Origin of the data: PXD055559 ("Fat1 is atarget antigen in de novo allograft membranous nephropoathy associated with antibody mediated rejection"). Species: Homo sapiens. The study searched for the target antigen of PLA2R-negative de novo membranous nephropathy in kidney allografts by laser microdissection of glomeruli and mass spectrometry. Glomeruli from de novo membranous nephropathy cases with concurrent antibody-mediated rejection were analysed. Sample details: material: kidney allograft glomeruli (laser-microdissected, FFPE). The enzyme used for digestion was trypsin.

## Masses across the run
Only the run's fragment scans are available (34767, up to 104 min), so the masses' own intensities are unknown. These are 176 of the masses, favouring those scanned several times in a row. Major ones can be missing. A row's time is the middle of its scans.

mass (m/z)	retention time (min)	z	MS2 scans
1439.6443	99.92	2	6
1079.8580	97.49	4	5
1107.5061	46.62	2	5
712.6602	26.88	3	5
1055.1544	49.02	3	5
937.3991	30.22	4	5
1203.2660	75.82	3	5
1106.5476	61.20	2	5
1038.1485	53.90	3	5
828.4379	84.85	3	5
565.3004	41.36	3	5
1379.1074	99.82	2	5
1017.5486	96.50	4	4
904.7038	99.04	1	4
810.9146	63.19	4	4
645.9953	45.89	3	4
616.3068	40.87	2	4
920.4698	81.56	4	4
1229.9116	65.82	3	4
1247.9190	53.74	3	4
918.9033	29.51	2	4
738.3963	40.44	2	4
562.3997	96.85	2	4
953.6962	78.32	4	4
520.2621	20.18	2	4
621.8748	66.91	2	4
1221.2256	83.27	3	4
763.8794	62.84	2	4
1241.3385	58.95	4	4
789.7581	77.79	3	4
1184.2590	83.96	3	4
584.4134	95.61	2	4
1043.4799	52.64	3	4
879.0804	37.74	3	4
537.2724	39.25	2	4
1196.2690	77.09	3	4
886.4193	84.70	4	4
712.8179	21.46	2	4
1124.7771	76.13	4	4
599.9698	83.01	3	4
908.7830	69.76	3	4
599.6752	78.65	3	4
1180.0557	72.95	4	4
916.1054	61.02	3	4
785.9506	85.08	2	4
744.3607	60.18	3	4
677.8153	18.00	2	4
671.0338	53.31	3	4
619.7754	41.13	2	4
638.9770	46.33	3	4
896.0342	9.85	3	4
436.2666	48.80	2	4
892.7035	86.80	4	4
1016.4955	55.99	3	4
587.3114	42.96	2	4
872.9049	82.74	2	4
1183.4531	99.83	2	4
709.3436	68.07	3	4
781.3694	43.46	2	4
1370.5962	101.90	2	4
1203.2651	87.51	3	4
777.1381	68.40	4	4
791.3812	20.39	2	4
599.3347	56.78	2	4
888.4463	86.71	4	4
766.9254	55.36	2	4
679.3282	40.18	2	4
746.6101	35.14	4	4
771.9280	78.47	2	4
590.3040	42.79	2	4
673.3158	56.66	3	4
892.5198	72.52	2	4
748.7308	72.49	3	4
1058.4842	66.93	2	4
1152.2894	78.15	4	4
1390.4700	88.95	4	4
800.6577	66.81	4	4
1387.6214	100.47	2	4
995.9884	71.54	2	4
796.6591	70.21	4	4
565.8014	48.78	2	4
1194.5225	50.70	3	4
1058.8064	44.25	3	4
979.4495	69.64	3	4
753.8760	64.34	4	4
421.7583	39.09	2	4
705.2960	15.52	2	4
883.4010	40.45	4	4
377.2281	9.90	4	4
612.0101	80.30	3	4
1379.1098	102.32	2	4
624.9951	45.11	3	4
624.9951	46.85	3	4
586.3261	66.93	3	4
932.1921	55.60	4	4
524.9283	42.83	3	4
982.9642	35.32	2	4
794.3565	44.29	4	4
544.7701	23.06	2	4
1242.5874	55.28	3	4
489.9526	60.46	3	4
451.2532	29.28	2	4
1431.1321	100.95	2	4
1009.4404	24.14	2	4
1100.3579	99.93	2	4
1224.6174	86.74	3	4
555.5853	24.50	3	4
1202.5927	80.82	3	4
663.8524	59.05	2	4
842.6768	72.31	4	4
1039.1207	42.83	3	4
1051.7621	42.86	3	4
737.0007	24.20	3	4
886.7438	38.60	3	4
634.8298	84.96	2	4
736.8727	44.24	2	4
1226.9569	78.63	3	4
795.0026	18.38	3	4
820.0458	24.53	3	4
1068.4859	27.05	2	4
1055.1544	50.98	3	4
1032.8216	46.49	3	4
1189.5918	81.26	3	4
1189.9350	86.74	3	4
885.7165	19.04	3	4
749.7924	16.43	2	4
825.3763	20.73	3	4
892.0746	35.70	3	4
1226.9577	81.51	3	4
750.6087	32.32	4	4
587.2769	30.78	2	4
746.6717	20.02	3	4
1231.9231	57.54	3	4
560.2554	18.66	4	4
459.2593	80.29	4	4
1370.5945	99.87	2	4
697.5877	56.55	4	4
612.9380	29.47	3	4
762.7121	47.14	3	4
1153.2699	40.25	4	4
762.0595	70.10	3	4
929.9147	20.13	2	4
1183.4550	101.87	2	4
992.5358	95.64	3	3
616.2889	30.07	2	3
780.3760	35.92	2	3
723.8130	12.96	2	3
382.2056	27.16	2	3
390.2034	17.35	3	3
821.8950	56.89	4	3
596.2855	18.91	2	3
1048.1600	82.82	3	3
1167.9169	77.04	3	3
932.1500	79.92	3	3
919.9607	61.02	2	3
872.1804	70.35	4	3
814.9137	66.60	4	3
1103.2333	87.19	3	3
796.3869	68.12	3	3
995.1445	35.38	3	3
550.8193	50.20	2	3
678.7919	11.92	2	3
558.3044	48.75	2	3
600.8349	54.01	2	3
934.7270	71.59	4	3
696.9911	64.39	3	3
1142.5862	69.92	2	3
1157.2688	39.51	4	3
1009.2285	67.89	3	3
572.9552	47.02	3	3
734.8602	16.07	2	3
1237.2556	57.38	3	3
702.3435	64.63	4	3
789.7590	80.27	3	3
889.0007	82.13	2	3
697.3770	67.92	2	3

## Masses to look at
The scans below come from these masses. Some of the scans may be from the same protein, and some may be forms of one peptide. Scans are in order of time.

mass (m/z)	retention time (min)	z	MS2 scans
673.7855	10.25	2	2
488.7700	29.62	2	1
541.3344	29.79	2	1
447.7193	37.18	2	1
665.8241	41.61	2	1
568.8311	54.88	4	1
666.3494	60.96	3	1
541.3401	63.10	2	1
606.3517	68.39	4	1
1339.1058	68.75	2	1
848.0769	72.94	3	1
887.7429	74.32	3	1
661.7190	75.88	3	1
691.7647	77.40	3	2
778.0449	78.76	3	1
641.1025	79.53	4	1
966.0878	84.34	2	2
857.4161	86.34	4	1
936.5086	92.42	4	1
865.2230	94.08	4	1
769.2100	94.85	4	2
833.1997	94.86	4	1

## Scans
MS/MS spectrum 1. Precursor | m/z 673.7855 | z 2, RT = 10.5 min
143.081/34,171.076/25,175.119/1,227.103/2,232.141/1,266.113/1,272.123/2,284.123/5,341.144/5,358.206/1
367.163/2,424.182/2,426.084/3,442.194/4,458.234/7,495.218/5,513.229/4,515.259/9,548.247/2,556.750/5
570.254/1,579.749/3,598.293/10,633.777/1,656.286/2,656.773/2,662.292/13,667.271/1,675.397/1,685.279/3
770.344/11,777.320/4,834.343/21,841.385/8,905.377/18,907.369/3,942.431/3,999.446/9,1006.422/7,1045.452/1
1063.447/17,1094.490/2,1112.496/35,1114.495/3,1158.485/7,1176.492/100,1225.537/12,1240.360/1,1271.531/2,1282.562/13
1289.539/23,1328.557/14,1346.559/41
Candidate sequences:
  GP[Oxidation]P[Oxidation]GTAGDM[Oxidation]GP[Oxidation]P[Oxidation]GR - 90%
Protein: Collagen alpha-3(IV) chain (COL4A3, Q01955)
Fragment assignments: a2 (143.081) | b2 (171.076) | y1 (175.119) | int. P[Oxidation]P[Oxidation] (227.103) | y2 (232.141) | b3-H2O (266.113) | int. P[Oxidation]GT (272.123) | b3 (284.123) | b4 (341.144) | b5-H2O (424.182) | b5 (442.194) | y4 (458.234) | b6-H2O (495.218) | b6 (513.229) | y5 (515.259) | b7 (570.254) | y12-H2O²⁺ (579.749) | y6-CH4SO (598.293) | y6 (662.292) | b8-H2O (667.271) | b8 (685.279) | y8-CH4SO (770.344) | y7 (777.320) | y8 (834.343) | y9 (905.377) | y10-CH4SO (942.431) | y11-CH4SO (999.446) | y10 (1006.422) | y11 (1063.447) | y12-CH4SO (1112.496) | y12-H2O (1158.485) | y12 (1176.492) | y13-CH4SO (1225.537) | y13-H2O (1271.531) | y13 (1289.539) | p (1346.559)

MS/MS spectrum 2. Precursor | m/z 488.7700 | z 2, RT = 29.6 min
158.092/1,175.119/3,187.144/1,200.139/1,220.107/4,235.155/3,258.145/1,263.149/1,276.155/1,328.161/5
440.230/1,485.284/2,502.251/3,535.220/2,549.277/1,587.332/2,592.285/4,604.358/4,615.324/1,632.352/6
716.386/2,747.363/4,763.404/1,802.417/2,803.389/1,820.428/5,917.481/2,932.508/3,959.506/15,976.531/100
Candidate sequences:
  RGTLGFP[Oxidation]GR - 75%
Protein: Collagen alpha-3(IV) chain (COL4A3, Q01955), if the peptide is right
Fragment assignments: y1-NH3 (158.092) | y1 (175.119) | y3-NH3 (328.161) | b5 (485.284) | y5 (549.277) | a6 (604.358) | b6-NH3 (615.324) | b6 (632.352) | y7 (763.404) | b8 (802.417) | y8-NH3 (803.389) | y8 (820.428) | p (976.531)

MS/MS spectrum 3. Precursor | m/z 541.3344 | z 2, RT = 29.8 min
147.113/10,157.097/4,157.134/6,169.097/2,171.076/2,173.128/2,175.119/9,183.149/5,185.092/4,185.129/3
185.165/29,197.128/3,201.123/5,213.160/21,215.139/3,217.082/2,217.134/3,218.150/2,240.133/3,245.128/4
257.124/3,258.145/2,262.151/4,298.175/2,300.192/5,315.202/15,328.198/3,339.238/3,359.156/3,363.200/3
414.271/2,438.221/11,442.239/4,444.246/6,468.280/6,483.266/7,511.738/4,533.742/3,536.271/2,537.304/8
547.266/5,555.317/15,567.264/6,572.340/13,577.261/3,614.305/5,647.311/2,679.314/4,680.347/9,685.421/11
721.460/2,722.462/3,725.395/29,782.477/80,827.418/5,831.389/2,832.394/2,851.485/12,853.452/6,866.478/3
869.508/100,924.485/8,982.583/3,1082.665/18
Candidate sequences:
  VLSPIKEPAK - 99%
Protein: Isoform 2 of Synaptopodin (SYNPO, Q8N3V7-2) (or a close relative)
Fragment assignments: y1 (147.113) | int. SP-CO (157.097) | int. PA (169.097) | int. SP (185.092) | a2 (185.165) | y2-NH3 (201.123) | b2 (213.160) | y2 (218.150) | int. KE-H2O (240.133) | int. KE (258.145) | y3-NH3 (298.175) | b3 (300.192) | y3 (315.202) | int. PIK (339.238) | y4 (444.246) | b9²⁺ (468.280) | y5-NH3 (555.317) | y5 (572.340) | y6 (685.421) | y7 (782.477) | y8 (869.508)

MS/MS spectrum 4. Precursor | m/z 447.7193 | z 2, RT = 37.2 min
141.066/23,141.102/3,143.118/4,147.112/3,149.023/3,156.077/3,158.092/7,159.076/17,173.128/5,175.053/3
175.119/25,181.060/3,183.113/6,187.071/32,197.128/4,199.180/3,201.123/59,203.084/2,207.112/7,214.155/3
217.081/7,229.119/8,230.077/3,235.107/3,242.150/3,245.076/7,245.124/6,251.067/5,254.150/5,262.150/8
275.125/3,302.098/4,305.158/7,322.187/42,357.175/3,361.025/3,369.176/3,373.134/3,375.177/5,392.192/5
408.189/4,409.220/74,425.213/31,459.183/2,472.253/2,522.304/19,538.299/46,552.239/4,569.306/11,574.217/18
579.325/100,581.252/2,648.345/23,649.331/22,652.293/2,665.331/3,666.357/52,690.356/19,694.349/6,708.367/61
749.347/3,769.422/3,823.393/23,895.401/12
Candidate sequences:
  ADEGISFR - 99%
Protein: Peroxiredoxin-1 (PRDX1, Q06830)
Fragment assignments: y1-NH3 (158.092) | a2 (159.076) | int. IS-CO (173.128) | y1 (175.119) | int. IS-H2O (183.113) | b2 (187.071) | int. IS (201.123) | int. SF-CO (207.112) | int. DE-CO (217.081) | int. SF (235.107) | int. DE (245.076) | int. DEG (302.098) | y2-NH3 (305.158) | y2 (322.187) | b4 (373.134) | y3-NH3 (392.192) | y3 (409.220) | y4 (522.304) | y5 (579.325) | y6-H2O (690.356) | y6 (708.367) | y7 (823.393)

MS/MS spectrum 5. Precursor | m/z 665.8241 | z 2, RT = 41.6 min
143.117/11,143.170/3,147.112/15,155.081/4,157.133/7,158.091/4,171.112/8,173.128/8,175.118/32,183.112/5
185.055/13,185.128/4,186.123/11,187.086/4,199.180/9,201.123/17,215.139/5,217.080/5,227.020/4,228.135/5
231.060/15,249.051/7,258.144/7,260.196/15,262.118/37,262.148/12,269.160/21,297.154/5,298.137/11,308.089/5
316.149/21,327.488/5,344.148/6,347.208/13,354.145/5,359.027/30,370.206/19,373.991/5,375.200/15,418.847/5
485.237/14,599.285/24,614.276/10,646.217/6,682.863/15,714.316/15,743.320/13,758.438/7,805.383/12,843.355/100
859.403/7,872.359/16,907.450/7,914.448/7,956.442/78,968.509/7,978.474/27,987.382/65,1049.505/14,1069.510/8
Candidate sequences:
  GGFLIEDAHESR - 99%
Protein: Kin of IRRE-like protein 1 (KIRREL1, Q96J84)
Fragment assignments: y1-NH3 (158.091) | y1 (175.118) | b3 (262.118) | y2 (262.148) | a4 (347.208) | b4 (375.200) | y5 (599.285) | y6 (714.316) | y7 (843.355) | y8 (956.442) | b10 (1069.510)
Looks chimeric with: DDLDEEEDTHL, charge 2, m/z 665.77; its peaks: b2 (231.060) | y2 (269.160) | y3 (370.206) | y4 (485.237) | y5 (614.276) | y6 (743.320) | y7 (872.359) | y8 (987.382)

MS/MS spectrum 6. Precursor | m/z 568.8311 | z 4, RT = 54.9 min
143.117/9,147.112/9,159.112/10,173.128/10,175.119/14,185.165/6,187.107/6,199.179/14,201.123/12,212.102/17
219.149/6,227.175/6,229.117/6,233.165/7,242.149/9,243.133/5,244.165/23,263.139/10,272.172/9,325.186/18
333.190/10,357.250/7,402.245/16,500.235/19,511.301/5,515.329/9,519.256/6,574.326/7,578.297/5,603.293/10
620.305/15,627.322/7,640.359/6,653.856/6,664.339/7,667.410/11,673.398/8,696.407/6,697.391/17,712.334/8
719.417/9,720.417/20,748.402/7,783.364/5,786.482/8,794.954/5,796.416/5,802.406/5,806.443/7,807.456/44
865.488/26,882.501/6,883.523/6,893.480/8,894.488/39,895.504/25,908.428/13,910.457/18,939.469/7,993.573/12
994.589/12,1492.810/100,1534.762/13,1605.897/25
Candidate sequences:
  VSPR[Dimethyl]AASPAKPSSLDLVPNLPK - 30%
Protein: Isoform 2 of Synaptopodin (SYNPO, Q8N3V7-2) (or a close relative), if the peptide is right
Fragment assignments: y1 (147.112) | a2 (159.112) | b2 (187.107) | y2 (244.165) | int. PNL (325.186) | y3 (357.250) | int. PSSLD (500.235) | y12²⁺ (640.359) | y6 (667.410) | b7 (697.391) | b9 (865.488) | y18-NH3²⁺ (894.488) | b10 (993.573) | b15 (1492.810) | b16 (1605.897)

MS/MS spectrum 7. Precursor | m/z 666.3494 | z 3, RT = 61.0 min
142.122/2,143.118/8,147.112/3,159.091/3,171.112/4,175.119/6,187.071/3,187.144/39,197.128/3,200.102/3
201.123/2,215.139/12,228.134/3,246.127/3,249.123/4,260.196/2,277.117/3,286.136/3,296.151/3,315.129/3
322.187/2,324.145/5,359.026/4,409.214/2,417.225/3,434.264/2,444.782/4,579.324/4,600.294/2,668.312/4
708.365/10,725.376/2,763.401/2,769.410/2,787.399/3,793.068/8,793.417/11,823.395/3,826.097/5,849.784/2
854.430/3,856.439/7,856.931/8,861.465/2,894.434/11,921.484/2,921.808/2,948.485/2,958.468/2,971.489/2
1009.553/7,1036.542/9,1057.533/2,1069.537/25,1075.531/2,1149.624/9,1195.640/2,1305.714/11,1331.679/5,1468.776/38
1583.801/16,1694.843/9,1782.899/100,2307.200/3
Relative to scan 4, the neutral mass is about 1102.60 Da heavier. The peaks in common include that scan's y1, y2, y3, y5, y6 and y7.
Candidate sequences:
  TIAQDYGVLK[Methyl]ADEGISFR - 90%
Protein: Peroxiredoxin-1 (PRDX1, Q06830)
Fragment assignments: int. GI-CO (143.118) | int. GI (171.112) | y1 (175.119) | int. AD (187.071) | a2 (187.144) | b2-H2O (197.128) | int. AQ (200.102) | int. IS (201.123) | b2 (215.139) | int. AQD (315.129) | y2 (322.187) | y3 (409.214) | y5 (579.324) | y6 (708.365) | y7 (823.395) | y15²⁺ (856.439) | y8 (894.434) | y9 (1036.542) | y10 (1149.624) | y12 (1305.714) | y13 (1468.776) | y14 (1583.801) | y15-NH3 (1694.843) | y16 (1782.899)

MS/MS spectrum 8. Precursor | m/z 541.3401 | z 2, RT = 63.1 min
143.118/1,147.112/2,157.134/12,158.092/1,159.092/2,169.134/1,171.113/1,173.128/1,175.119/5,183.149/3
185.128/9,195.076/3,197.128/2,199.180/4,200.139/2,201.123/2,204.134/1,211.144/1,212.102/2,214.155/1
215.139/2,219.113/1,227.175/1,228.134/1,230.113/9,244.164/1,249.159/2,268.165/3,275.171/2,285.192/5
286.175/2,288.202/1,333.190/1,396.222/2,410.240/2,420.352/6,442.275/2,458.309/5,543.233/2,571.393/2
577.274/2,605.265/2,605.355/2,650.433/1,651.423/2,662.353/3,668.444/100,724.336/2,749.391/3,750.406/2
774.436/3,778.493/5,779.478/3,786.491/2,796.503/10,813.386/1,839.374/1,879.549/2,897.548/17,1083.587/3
Candidate sequences:
  ALTQPLGLLR - 99%
Protein: Myeloid-associated differentiation marker (MYADM, Q96S97)
Fragment assignments: int. LG-CO (143.118) | a2 (157.134) | y1-NH3 (158.092) | int. LG (171.113) | y1 (175.119) | int. PL-CO (183.149) | b2 (185.128) | int. LT-H2O (197.128) | int. LL-CO (199.180) | int. PL (211.144) | int. TQ-H2O (212.102) | int. LT (215.139) | int. LL (227.175) | int. TQ (230.113) | b3-H2O (268.165) | b3 (286.175) | y2 (288.202) | b4-H2O (396.222) | y4 (458.309) | y5 (571.393) | y6-NH3 (651.423) | y6 (668.444) | y7-NH3 (779.478) | y7 (796.503) | y8 (897.548)

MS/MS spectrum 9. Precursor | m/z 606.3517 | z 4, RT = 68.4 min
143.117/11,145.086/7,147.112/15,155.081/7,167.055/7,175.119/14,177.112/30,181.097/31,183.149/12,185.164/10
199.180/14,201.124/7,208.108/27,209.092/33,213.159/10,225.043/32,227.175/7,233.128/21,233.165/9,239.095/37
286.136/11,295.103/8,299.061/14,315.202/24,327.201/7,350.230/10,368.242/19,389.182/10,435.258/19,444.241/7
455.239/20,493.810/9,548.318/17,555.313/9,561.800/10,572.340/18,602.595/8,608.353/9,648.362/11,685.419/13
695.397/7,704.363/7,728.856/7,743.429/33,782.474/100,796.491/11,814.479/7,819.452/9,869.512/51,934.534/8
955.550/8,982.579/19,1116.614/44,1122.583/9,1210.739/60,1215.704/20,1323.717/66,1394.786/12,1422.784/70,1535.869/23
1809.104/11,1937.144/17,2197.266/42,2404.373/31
Compared with scan 3, the neutral mass is about 1340.72 Da heavier. Recurring here: that scan's y1, y3, y4, y5, y6, y7 and y8.
Candidate sequences:
  QPPYQLR[Methyl]PSLFVLSPIKEPAK - 75%
Protein: Isoform 2 of Synaptopodin (SYNPO, Q8N3V7-2) (or a close relative), if the peptide is right
Fragment assignments: y1 (147.112) | int. VL-CO (185.164) | y2-NH3 (201.124) | b2-H2O (208.108) | b2-NH3 (209.092) | int. VL (213.159) | y3 (315.202) | int. PYQ (389.182) | y8²⁺ (435.258) | y4 (444.241) | y5-NH3 (555.313) | y5 (572.340) | y6 (685.419) | y7 (782.474) | y8 (869.512) | y9 (982.579) | y11-H2O (1210.739) | b11-H2O (1323.717) | b12-H2O (1422.784) | b13-H2O (1535.869) | y16 (1809.104) | y17 (1937.144) | y19 (2197.266)

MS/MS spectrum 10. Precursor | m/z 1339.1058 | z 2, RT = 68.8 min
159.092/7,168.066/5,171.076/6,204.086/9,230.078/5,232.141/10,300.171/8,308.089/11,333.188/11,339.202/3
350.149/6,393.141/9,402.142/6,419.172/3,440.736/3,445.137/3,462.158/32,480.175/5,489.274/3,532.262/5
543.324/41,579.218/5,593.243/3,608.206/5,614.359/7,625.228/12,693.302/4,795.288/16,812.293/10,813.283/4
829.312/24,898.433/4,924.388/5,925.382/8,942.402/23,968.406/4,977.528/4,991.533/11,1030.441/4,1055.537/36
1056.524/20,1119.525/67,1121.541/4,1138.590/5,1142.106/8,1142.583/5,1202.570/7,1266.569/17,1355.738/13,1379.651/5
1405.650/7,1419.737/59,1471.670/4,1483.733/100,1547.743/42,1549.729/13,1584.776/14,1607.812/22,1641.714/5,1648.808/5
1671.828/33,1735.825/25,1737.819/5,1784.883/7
Candidate sequences:
  NDYSYWLSTPALM[Oxidation]PMNM[Dioxidation]APITGR - 50%
  NDYSYWLSTPALM[Oxidation]PM[Dioxidation]NMAPITGR - 35%
Protein: Collagen alpha-3(IV) chain (COL4A3, Q01955)
Fragment assignments (top candidate): immonium W (159.092) | b2 (230.078) | y2 (232.141) | int. WL (300.171) | y3 (333.188) | int. YW (350.149) | b3 (393.141) | b4-H2O (462.158) | b4 (480.175) | y5 (543.324) | y6 (614.359) | b5-H2O (625.228) | b6-NH3 (812.293) | b6 (829.312) | b7-H2O (924.388) | b7-NH3 (925.382) | b7 (942.402) | y10 (1119.525) | y11-CH4SO (1202.570) | y11 (1266.569) | y12 (1379.651) | y14-CH4SO (1483.733) | y14 (1547.743) | y15 (1648.808) | y16-CH4SO (1671.828) | y16 (1735.825)

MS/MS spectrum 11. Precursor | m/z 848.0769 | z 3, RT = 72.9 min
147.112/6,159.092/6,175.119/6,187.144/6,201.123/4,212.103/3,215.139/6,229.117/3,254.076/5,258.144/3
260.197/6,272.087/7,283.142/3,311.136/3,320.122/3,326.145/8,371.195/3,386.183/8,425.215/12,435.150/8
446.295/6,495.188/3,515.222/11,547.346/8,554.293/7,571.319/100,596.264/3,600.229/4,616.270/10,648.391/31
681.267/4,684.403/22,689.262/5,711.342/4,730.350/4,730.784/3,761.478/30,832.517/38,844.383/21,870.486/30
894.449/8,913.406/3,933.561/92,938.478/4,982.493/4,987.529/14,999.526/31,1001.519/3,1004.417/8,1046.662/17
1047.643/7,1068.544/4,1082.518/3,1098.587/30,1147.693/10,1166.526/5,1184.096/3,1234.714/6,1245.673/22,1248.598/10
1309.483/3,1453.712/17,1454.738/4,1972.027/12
Candidate sequences:
  TFHETLDC[Carbamidomethyl]C[Carbamidomethyl]GSSTLTALTTSVLK - 99%
Protein: CD81 antigen (CD81, P60033)
Fragment assignments: y1 (147.112) | int. LD-CO (201.123) | y4-NH3²⁺ (215.139) | int. LD (229.117) | y2 (260.197) | b3 (386.183) | y4 (446.295) | b4 (515.222) | y5 (547.346) | b5 (616.270) | y6 (648.391) | b12-H2O²⁺ (689.262) | b6-H2O (711.342) | y7 (761.478) | y8 (832.517) | b7 (844.383) | y9 (933.561) | b8 (1004.417) | y11 (1147.693) | y12 (1234.714)

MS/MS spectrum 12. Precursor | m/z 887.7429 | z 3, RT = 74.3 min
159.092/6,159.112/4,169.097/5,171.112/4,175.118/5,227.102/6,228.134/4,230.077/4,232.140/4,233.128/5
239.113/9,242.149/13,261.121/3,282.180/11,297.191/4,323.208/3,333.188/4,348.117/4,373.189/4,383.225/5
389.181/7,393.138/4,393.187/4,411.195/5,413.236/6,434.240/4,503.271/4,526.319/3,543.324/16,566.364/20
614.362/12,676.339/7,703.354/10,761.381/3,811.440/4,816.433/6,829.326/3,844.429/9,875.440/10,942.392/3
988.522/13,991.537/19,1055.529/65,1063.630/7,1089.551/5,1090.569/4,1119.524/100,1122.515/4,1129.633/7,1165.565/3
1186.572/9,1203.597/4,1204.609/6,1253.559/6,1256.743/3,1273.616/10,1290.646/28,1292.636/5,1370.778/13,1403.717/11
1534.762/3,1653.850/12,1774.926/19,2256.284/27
Candidate sequences:
  NDYSYWLSTPALMPM[Oxidation]NM[Oxidation]APITGR - 99%
Protein: Collagen alpha-3(IV) chain (COL4A3, Q01955)
Fragment assignments: immonium W (159.092) | y1 (175.118) | b2 (230.077) | y2 (232.140) | int. PAL (282.180) | y3 (333.188) | int. TPAL (383.225) | b3 (393.138) | y5 (543.324) | y6 (614.362) | y8-CH4SO (811.440) | y8 (875.440) | b7 (942.392) | y10-CH4SO (1055.529) | y10 (1119.524) | y11-CH4SO (1186.572)

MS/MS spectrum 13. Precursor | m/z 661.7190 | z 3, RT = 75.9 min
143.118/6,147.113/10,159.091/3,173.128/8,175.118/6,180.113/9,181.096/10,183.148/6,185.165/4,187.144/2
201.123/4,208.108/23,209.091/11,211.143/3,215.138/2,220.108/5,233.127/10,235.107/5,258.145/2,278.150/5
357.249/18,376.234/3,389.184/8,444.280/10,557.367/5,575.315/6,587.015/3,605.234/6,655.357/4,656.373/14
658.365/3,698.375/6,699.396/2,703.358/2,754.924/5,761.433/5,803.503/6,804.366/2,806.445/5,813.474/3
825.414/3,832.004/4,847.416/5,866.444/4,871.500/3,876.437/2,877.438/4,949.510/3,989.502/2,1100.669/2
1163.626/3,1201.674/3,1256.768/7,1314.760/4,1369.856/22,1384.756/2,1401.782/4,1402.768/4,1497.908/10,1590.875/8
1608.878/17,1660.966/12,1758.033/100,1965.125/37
Candidate sequences:
  QPPYQLRPSLFVLSPIK - 99%
Protein: Isoform 2 of Synaptopodin (SYNPO, Q8N3V7-2) (or a close relative)
Fragment assignments: y1 (147.113) | int. SL-CO (173.128) | int. PI-CO (183.148) | int. SL (201.123) | b2-H2O (208.108) | b2-NH3 (209.091) | int. PI (211.143) | y3 (357.249) | int. PYQ (389.184) | y4 (444.280) | y5 (557.367) | b11-H2O²⁺ (655.357) | int. PYQLR (658.365) | b13-H2O²⁺ (761.433) | y7 (803.503) | b7-NH3 (866.444) | y10 (1100.669) | b10-NH3 (1163.626) | y11 (1256.768) | y12 (1369.856) | y13 (1497.908) | b14-H2O (1608.878) | y14 (1660.966) | y15 (1758.033)

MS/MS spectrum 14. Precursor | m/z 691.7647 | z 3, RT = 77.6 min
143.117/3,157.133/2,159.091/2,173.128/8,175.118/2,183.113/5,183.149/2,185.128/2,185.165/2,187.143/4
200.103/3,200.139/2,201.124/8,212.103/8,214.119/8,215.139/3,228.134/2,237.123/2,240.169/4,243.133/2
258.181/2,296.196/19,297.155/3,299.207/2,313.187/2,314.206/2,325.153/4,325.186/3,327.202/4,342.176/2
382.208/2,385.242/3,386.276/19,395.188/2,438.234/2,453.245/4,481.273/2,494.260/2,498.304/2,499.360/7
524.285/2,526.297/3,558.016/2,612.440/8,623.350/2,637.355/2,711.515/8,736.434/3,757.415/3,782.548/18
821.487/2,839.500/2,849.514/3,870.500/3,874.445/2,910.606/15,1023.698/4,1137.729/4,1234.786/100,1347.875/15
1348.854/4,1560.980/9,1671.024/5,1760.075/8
Candidate sequences:
  VTIAQGGVLPNIQAVLLPK[Methyl]K - 50%
  VTIAQGGVLPNIQAVLLPKK[Methyl] - 40%
Protein: Histone H2A.J (H2AJ, Q9BTM1) (or a close relative)
Fragment assignments (top candidate): a2 (173.128) | b2-H2O (183.113) | y3-NH3²⁺ (185.128) | int. TI-CO (187.143) | int. AQ (200.103) | int. NI-CO (200.139) | b2 (201.124) | int. PN (212.103) | int. GGV (214.119) | int. TI (215.139) | int. NI (228.134) | int. PK[Methyl] (240.169) | b3-H2O (296.196) | int. IAQ (313.187) | b3 (314.206) | int. LPN (325.186) | int. GGVL (327.202) | int. QGGV (342.176) | b4 (385.242) | y3 (386.276) | int. PNIQ (453.245) | y4 (499.360) | int. PNIQA (524.285) | y5 (612.440) | int. PNIQAV (623.350) | y6 (711.515) | y7 (782.548) | b9-H2O (821.487) | b9 (839.500) | y8 (910.606) | y9 (1023.698) | y10 (1137.729) | y11 (1234.786) | y12 (1347.875) | y15 (1560.980) | y17 (1760.075)

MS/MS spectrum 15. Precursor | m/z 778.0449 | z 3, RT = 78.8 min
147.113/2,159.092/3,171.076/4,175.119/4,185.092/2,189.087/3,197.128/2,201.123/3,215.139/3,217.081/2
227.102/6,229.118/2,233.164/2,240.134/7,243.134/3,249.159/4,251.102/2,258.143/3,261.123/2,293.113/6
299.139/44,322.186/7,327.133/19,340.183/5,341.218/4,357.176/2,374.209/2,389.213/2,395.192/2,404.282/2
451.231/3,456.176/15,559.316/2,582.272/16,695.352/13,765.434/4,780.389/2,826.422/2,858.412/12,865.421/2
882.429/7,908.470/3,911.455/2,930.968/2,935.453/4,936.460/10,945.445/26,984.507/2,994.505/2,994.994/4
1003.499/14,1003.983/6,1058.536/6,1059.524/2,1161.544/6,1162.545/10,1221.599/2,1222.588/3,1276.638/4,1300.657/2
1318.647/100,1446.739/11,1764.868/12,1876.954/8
Candidate sequences:
  YYEISTEKPYLSYLMEFR - 99%
Protein: Coronin-2B (CORO2B, Q9UQ03)
Fragment assignments: int. ST-H2O (171.076) | y1 (175.119) | int. ST (189.087) | int. IS (201.123) | int. EI-CO (215.139) | int. EK-H2O (240.134) | int. EI (243.134) | int. SY (251.102) | int. EK (258.143) | int. PY (261.123) | int. YE (293.113) | a2 (299.139) | y2 (322.186) | b2 (327.133) | int. PYL (374.209) | y3 (451.231) | b3 (456.176) | y4 (582.272) | y5 (695.352) | y6 (858.412) | y14²⁺ (882.429) | y7 (945.445) | y16-H2O²⁺ (994.505) | y16-NH3²⁺ (994.994) | y16²⁺ (1003.499) | y8 (1058.536) | y9 (1221.599) | y10-H2O (1300.657) | y10 (1318.647) | y11 (1446.739) | y15 (1876.954)

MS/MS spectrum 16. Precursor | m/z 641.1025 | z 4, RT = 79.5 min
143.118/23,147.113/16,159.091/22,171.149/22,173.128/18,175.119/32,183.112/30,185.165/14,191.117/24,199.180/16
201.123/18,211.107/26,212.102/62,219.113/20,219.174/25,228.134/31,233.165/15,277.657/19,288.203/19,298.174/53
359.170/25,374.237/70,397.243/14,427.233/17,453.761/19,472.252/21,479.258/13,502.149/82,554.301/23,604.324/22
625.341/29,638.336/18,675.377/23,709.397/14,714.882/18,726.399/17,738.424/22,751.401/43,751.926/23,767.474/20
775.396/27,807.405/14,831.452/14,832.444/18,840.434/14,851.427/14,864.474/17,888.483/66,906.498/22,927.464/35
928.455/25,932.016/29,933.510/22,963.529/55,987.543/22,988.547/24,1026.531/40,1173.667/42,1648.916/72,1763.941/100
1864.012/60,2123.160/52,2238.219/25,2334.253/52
Candidate sequences:
  LNPNFLVDFGK[Methyl]EPLGPALAHELR - 65%
  LNPNFLVDFGKE[Methyl]PLGPALAHELR - 15%
  LNPNFLVD[Methyl]FGKEPLGPALAHELR - 5%
Protein: Methanethiol oxidase (SELENBP1, Q13228)
Fragment assignments (top candidate): y1 (175.119) | b2-NH3 (211.107) | b2 (228.134) | y4²⁺ (277.657) | y2 (288.203) | int. PNF (359.170) | y8²⁺ (453.761) | int. PNFL (472.252) | y4 (554.301) | y5 (625.341) | y6 (738.424) | y17²⁺ (932.016) | y9 (963.529) | y18²⁺ (988.547) | y11 (1173.667) | y15 (1648.916) | y16 (1763.941) | y19 (2123.160) | y21 (2334.253)

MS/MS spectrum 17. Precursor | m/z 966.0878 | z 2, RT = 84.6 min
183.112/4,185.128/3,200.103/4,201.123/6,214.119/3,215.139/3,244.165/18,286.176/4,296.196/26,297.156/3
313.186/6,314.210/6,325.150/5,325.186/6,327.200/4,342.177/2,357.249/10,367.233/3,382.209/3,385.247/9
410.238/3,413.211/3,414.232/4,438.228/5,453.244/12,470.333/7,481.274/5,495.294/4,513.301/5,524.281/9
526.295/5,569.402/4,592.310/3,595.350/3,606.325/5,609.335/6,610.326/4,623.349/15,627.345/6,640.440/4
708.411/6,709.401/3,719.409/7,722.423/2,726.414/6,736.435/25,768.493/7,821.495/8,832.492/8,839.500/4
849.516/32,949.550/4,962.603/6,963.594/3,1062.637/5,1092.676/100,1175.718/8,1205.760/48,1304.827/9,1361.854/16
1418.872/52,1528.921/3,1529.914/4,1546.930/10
Candidate sequences:
  VTIAQGGVLPNIQAVLLPK - 99%
Protein: Histone H2A.J (H2AJ, Q9BTM1) (or a close relative)
Fragment assignments: b2-H2O (183.112) | int. IA (185.128) | int. AQ (200.103) | b2 (201.123) | int. GGV (214.119) | int. TI (215.139) | y2 (244.165) | int. TIA (286.176) | b3-H2O (296.196) | int. IAQ (313.186) | b3 (314.210) | int. LPN (325.186) | int. GGVL (327.200) | int. QGGV (342.177) | y3 (357.249) | b4-H2O (367.233) | b4 (385.247) | int. TIAQ (414.232) | int. PNIQ (453.244) | y4 (470.333) | b5-H2O (495.294) | b5 (513.301) | int. PNIQA (524.281) | y5 (569.402) | b7-H2O (609.335) | int. PNIQAV (623.349) | b7 (627.345) | y6 (640.440) | b8 (726.414) | y7 (768.493) | b9-H2O (821.495) | b9 (839.500) | y10 (1092.676) | y11 (1205.760) | y12 (1304.827) | y13 (1361.854) | y14 (1418.872) | y15-NH3 (1529.914) | y15 (1546.930)

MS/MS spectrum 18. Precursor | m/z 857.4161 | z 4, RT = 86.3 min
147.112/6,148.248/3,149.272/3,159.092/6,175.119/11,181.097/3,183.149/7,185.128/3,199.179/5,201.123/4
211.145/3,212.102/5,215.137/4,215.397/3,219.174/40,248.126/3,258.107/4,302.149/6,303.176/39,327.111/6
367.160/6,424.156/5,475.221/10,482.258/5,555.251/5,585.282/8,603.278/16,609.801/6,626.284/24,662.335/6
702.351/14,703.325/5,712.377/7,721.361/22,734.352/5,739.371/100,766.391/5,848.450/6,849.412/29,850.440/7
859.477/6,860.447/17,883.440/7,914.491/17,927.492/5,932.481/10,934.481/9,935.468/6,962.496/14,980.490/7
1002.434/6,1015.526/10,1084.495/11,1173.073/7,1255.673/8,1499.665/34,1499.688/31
Candidate sequences:
  HSQTTAIPSC[Carbamidomethyl]PEGTVPLYSGFSFLFVQGN[Deamidated]QR - 85%
Protein: Collagen alpha-3(IV) chain (COL4A3, Q01955)
Fragment assignments: y1 (175.119) | int. IP-CO (183.149) | int. AI (185.128) | int. TV (201.123) | int. IP (211.145) | y5²⁺ (302.149) | y2 (303.176) | y4 (475.221) | b5 (555.251) | y5 (603.278) | b6 (626.284) | y6 (702.351) | b7-H2O (721.361) | b7 (739.371) | y7 (849.412) | y8 (962.496) | y17²⁺ (980.490)

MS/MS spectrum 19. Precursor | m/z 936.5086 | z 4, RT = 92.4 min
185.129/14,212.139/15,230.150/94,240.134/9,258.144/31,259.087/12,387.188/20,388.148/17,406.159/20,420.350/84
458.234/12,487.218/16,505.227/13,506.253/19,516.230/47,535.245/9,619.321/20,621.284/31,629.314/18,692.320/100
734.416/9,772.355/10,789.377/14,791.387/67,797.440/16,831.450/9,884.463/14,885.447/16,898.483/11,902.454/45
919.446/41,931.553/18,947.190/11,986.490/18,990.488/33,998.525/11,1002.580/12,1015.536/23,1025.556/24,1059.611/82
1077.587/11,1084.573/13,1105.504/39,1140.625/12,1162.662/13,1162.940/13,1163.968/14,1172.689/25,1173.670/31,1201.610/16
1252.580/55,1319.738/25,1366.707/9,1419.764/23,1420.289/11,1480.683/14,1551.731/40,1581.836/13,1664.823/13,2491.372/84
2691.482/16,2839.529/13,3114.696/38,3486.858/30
Candidate sequences:
  [Carbamidomethyl]-SLEEIYLFSLPIKESEIIDFFLGASLKDEVLK - 40%
Protein: Small ribosomal subunit protein uS5 (RPS2, P15880), if the peptide is right
Fragment assignments: a2 (230.150) | b2-H2O (240.134) | b2 (258.144) | b3 (387.188) | b4 (516.230) | b5 (629.314) | y8 (931.553) | y9 (1002.580) | y10 (1059.611) | y11 (1172.689) | y12 (1319.738) | y25²⁺ (1419.764) | y14 (1581.836) | y22 (2491.372) | y24 (2691.482) | y27 (3114.696)

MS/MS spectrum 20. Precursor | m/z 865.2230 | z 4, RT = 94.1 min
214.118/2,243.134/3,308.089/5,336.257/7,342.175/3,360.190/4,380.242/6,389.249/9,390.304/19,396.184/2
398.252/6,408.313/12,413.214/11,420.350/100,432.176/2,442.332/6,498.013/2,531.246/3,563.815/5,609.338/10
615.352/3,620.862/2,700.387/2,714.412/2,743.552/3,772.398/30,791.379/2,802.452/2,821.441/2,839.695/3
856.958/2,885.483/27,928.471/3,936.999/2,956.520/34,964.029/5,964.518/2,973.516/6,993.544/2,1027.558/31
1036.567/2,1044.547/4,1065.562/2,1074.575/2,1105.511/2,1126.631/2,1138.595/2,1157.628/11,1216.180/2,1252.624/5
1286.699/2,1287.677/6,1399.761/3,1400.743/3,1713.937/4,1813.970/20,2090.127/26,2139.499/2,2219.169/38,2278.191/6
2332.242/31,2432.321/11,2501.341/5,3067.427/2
Candidate sequences:
  [Carbamidomethyl]-VGAGAPVYLAAVLEYLTAEILELAGNAARDNKK - 75%
Protein: Histone H2A.J (H2AJ, Q9BTM1) (or a close relative), if the peptide is right
Fragment assignments: b2 (214.118) | int. LE (243.134) | b4 (342.175) | int. PVY (360.190) | y3 (389.249) | b5 (413.214) | b7 (609.338) | int. PVYLAA (615.352) | y13²⁺ (700.387) | b8 (772.398) | y7 (802.452) | y15²⁺ (821.441) | y16²⁺ (856.958) | b9 (885.483) | b10 (956.520) | y18²⁺ (964.029) | y9 (973.516) | b11 (1027.558) | y19-H2O²⁺ (1036.567) | y10 (1044.547) | b12 (1126.631) | y11 (1157.628) | y13 (1399.761) | y17 (1813.970) | y19 (2090.127) | y20 (2219.169) | y21 (2332.242)

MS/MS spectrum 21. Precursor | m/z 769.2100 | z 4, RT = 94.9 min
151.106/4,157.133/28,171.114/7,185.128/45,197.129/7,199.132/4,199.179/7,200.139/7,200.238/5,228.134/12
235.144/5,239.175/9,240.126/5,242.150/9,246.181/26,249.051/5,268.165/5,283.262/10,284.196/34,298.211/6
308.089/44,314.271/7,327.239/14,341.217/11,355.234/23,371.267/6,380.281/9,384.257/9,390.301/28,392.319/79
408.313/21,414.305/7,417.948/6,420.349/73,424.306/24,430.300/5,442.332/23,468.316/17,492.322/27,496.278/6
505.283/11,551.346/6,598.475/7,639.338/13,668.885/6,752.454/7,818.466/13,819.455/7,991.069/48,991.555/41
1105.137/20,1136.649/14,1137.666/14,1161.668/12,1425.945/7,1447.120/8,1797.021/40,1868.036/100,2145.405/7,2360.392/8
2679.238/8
Candidate sequences:
  LAVAILTAINLLAYVADLVHSAHLVFVKV - 90%
Protein: Myeloid-associated differentiation marker (MYADM, Q96S97)
Fragment assignments: a2 (157.133) | b2 (185.128) | int. AVA (242.150) | y2 (246.181) | b3 (284.196) | int. AIL (298.211) | y3-H2O (327.239) | int. INL (341.217) | b4 (355.234) | b5 (468.316) | y4 (492.322) | y18²⁺ (991.069) | y10 (1136.649) | y16 (1797.021) | y17 (1868.036)

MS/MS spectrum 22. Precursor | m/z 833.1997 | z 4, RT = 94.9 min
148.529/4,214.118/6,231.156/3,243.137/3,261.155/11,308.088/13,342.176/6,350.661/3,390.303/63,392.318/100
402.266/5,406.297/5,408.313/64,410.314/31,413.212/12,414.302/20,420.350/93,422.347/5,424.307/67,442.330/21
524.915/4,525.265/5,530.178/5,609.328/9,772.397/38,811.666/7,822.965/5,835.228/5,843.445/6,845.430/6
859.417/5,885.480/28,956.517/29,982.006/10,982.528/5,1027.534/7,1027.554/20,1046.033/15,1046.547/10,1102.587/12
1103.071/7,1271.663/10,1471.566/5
Candidate sequences:
  [Carbamidomethyl]-VGAGAPVYLAAVLEYLTAEILELAGNAARDNK - 40%
Protein: Histone H2A.J (H2AJ, Q9BTM1) (or a close relative), if the peptide is right
Fragment assignments: b2 (214.118) | y2 (261.155) | b4 (342.176) | b5 (413.212) | b7 (609.328) | b8 (772.397) | y16²⁺ (843.445) | y8 (845.430) | b9 (885.480) | b10 (956.517) | b11 (1027.554) | y19²⁺ (1046.033) | y20²⁺ (1102.587) | y12 (1271.663)

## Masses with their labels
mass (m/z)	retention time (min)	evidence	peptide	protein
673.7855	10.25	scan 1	GP[Oxidation]P[Oxidation]GTAGDM[Oxidation]GP[Oxidation]P[Oxidation]GR	COL4A3
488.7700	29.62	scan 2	RGTLGFP[Oxidation]GR (uncertain)	COL4A3, if the peptide is right
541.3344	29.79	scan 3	VLSPIKEPAK	SYNPO (or a close relative)
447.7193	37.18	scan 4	ADEGISFR	PRDX1
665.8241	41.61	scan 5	GGFLIEDAHESR	KIRREL1
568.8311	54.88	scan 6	VSPR[Dimethyl]AASPAKPSSLDLVPNLPK (only a guess)	SYNPO (or a close relative), if the peptide is right
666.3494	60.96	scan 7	TIAQDYGVLK[Methyl]ADEGISFR	PRDX1
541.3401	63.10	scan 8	ALTQPLGLLR	MYADM
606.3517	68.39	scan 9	QPPYQLR[Methyl]PSLFVLSPIKEPAK (uncertain)	SYNPO (or a close relative), if the peptide is right
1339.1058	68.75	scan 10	NDYSYWLSTPALM[Oxidation]PMNM[Dioxidation]APITGR (site uncertain)	COL4A3
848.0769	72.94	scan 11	TFHETLDC[Carbamidomethyl]C[Carbamidomethyl]GSSTLTALTTSVLK	CD81
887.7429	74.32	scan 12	NDYSYWLSTPALMPM[Oxidation]NM[Oxidation]APITGR	COL4A3
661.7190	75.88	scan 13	QPPYQLRPSLFVLSPIK	SYNPO (or a close relative)
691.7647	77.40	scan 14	VTIAQGGVLPNIQAVLLPK[Methyl]K (site uncertain)	H2AJ (or a close relative)
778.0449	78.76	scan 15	YYEISTEKPYLSYLMEFR	CORO2B
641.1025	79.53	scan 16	LNPNFLVDFGK[Methyl]EPLGPALAHELR (site uncertain)	SELENBP1
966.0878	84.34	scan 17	VTIAQGGVLPNIQAVLLPK	H2AJ (or a close relative)
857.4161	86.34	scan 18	HSQTTAIPSC[Carbamidomethyl]PEGTVPLYSGFSFLFVQGN[Deamidated]QR	COL4A3
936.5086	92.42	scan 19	[Carbamidomethyl]-SLEEIYLFSLPIKESEIIDFFLGASLKDEVLK (only a guess)	RPS2, if the peptide is right
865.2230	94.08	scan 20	[Carbamidomethyl]-VGAGAPVYLAAVLEYLTAEILELAGNAARDNKK (uncertain)	H2AJ (or a close relative), if the peptide is right
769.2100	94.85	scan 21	LAVAILTAINLLAYVADLVHSAHLVFVKV	MYADM
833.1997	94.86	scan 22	[Carbamidomethyl]-VGAGAPVYLAAVLEYLTAEILELAGNAARDNK (only a guess)	H2AJ (or a close relative), if the peptide is right

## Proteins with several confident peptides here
- Scans 1, 10, 12 and 18: 3 peptides of Collagen alpha-3(IV) chain (COL4A3, Q01955). These scans cover residues 1280-1293, 1451-1481 and 1517-1539 of its 1670 residues. Scan 2 may belong here too.
- Scans 3 and 13: 2 peptides of Isoform 2 of Synaptopodin (SYNPO, Q8N3V7-2). These scans cover residues 562-582 of its 903 residues. Each could also come from a close relative. Scans 6 and 9 may belong here too.
- Scans 4 and 7: 2 peptides of Peroxiredoxin-1 (PRDX1, Q06830). These scans cover residues 111-128 of its 199 residues.
- Scans 8 and 21: 2 peptides of Myeloid-associated differentiation marker (MYADM, Q96S97). These scans cover residues 31-40 and 294-322 of its 322 residues.
- Scans 14 and 17: 2 peptides of Histone H2A.J (H2AJ, Q9BTM1). These scans cover residues 101-120 of its 129 residues. Each could also come from a close relative. Scans 20 and 22 may belong here too.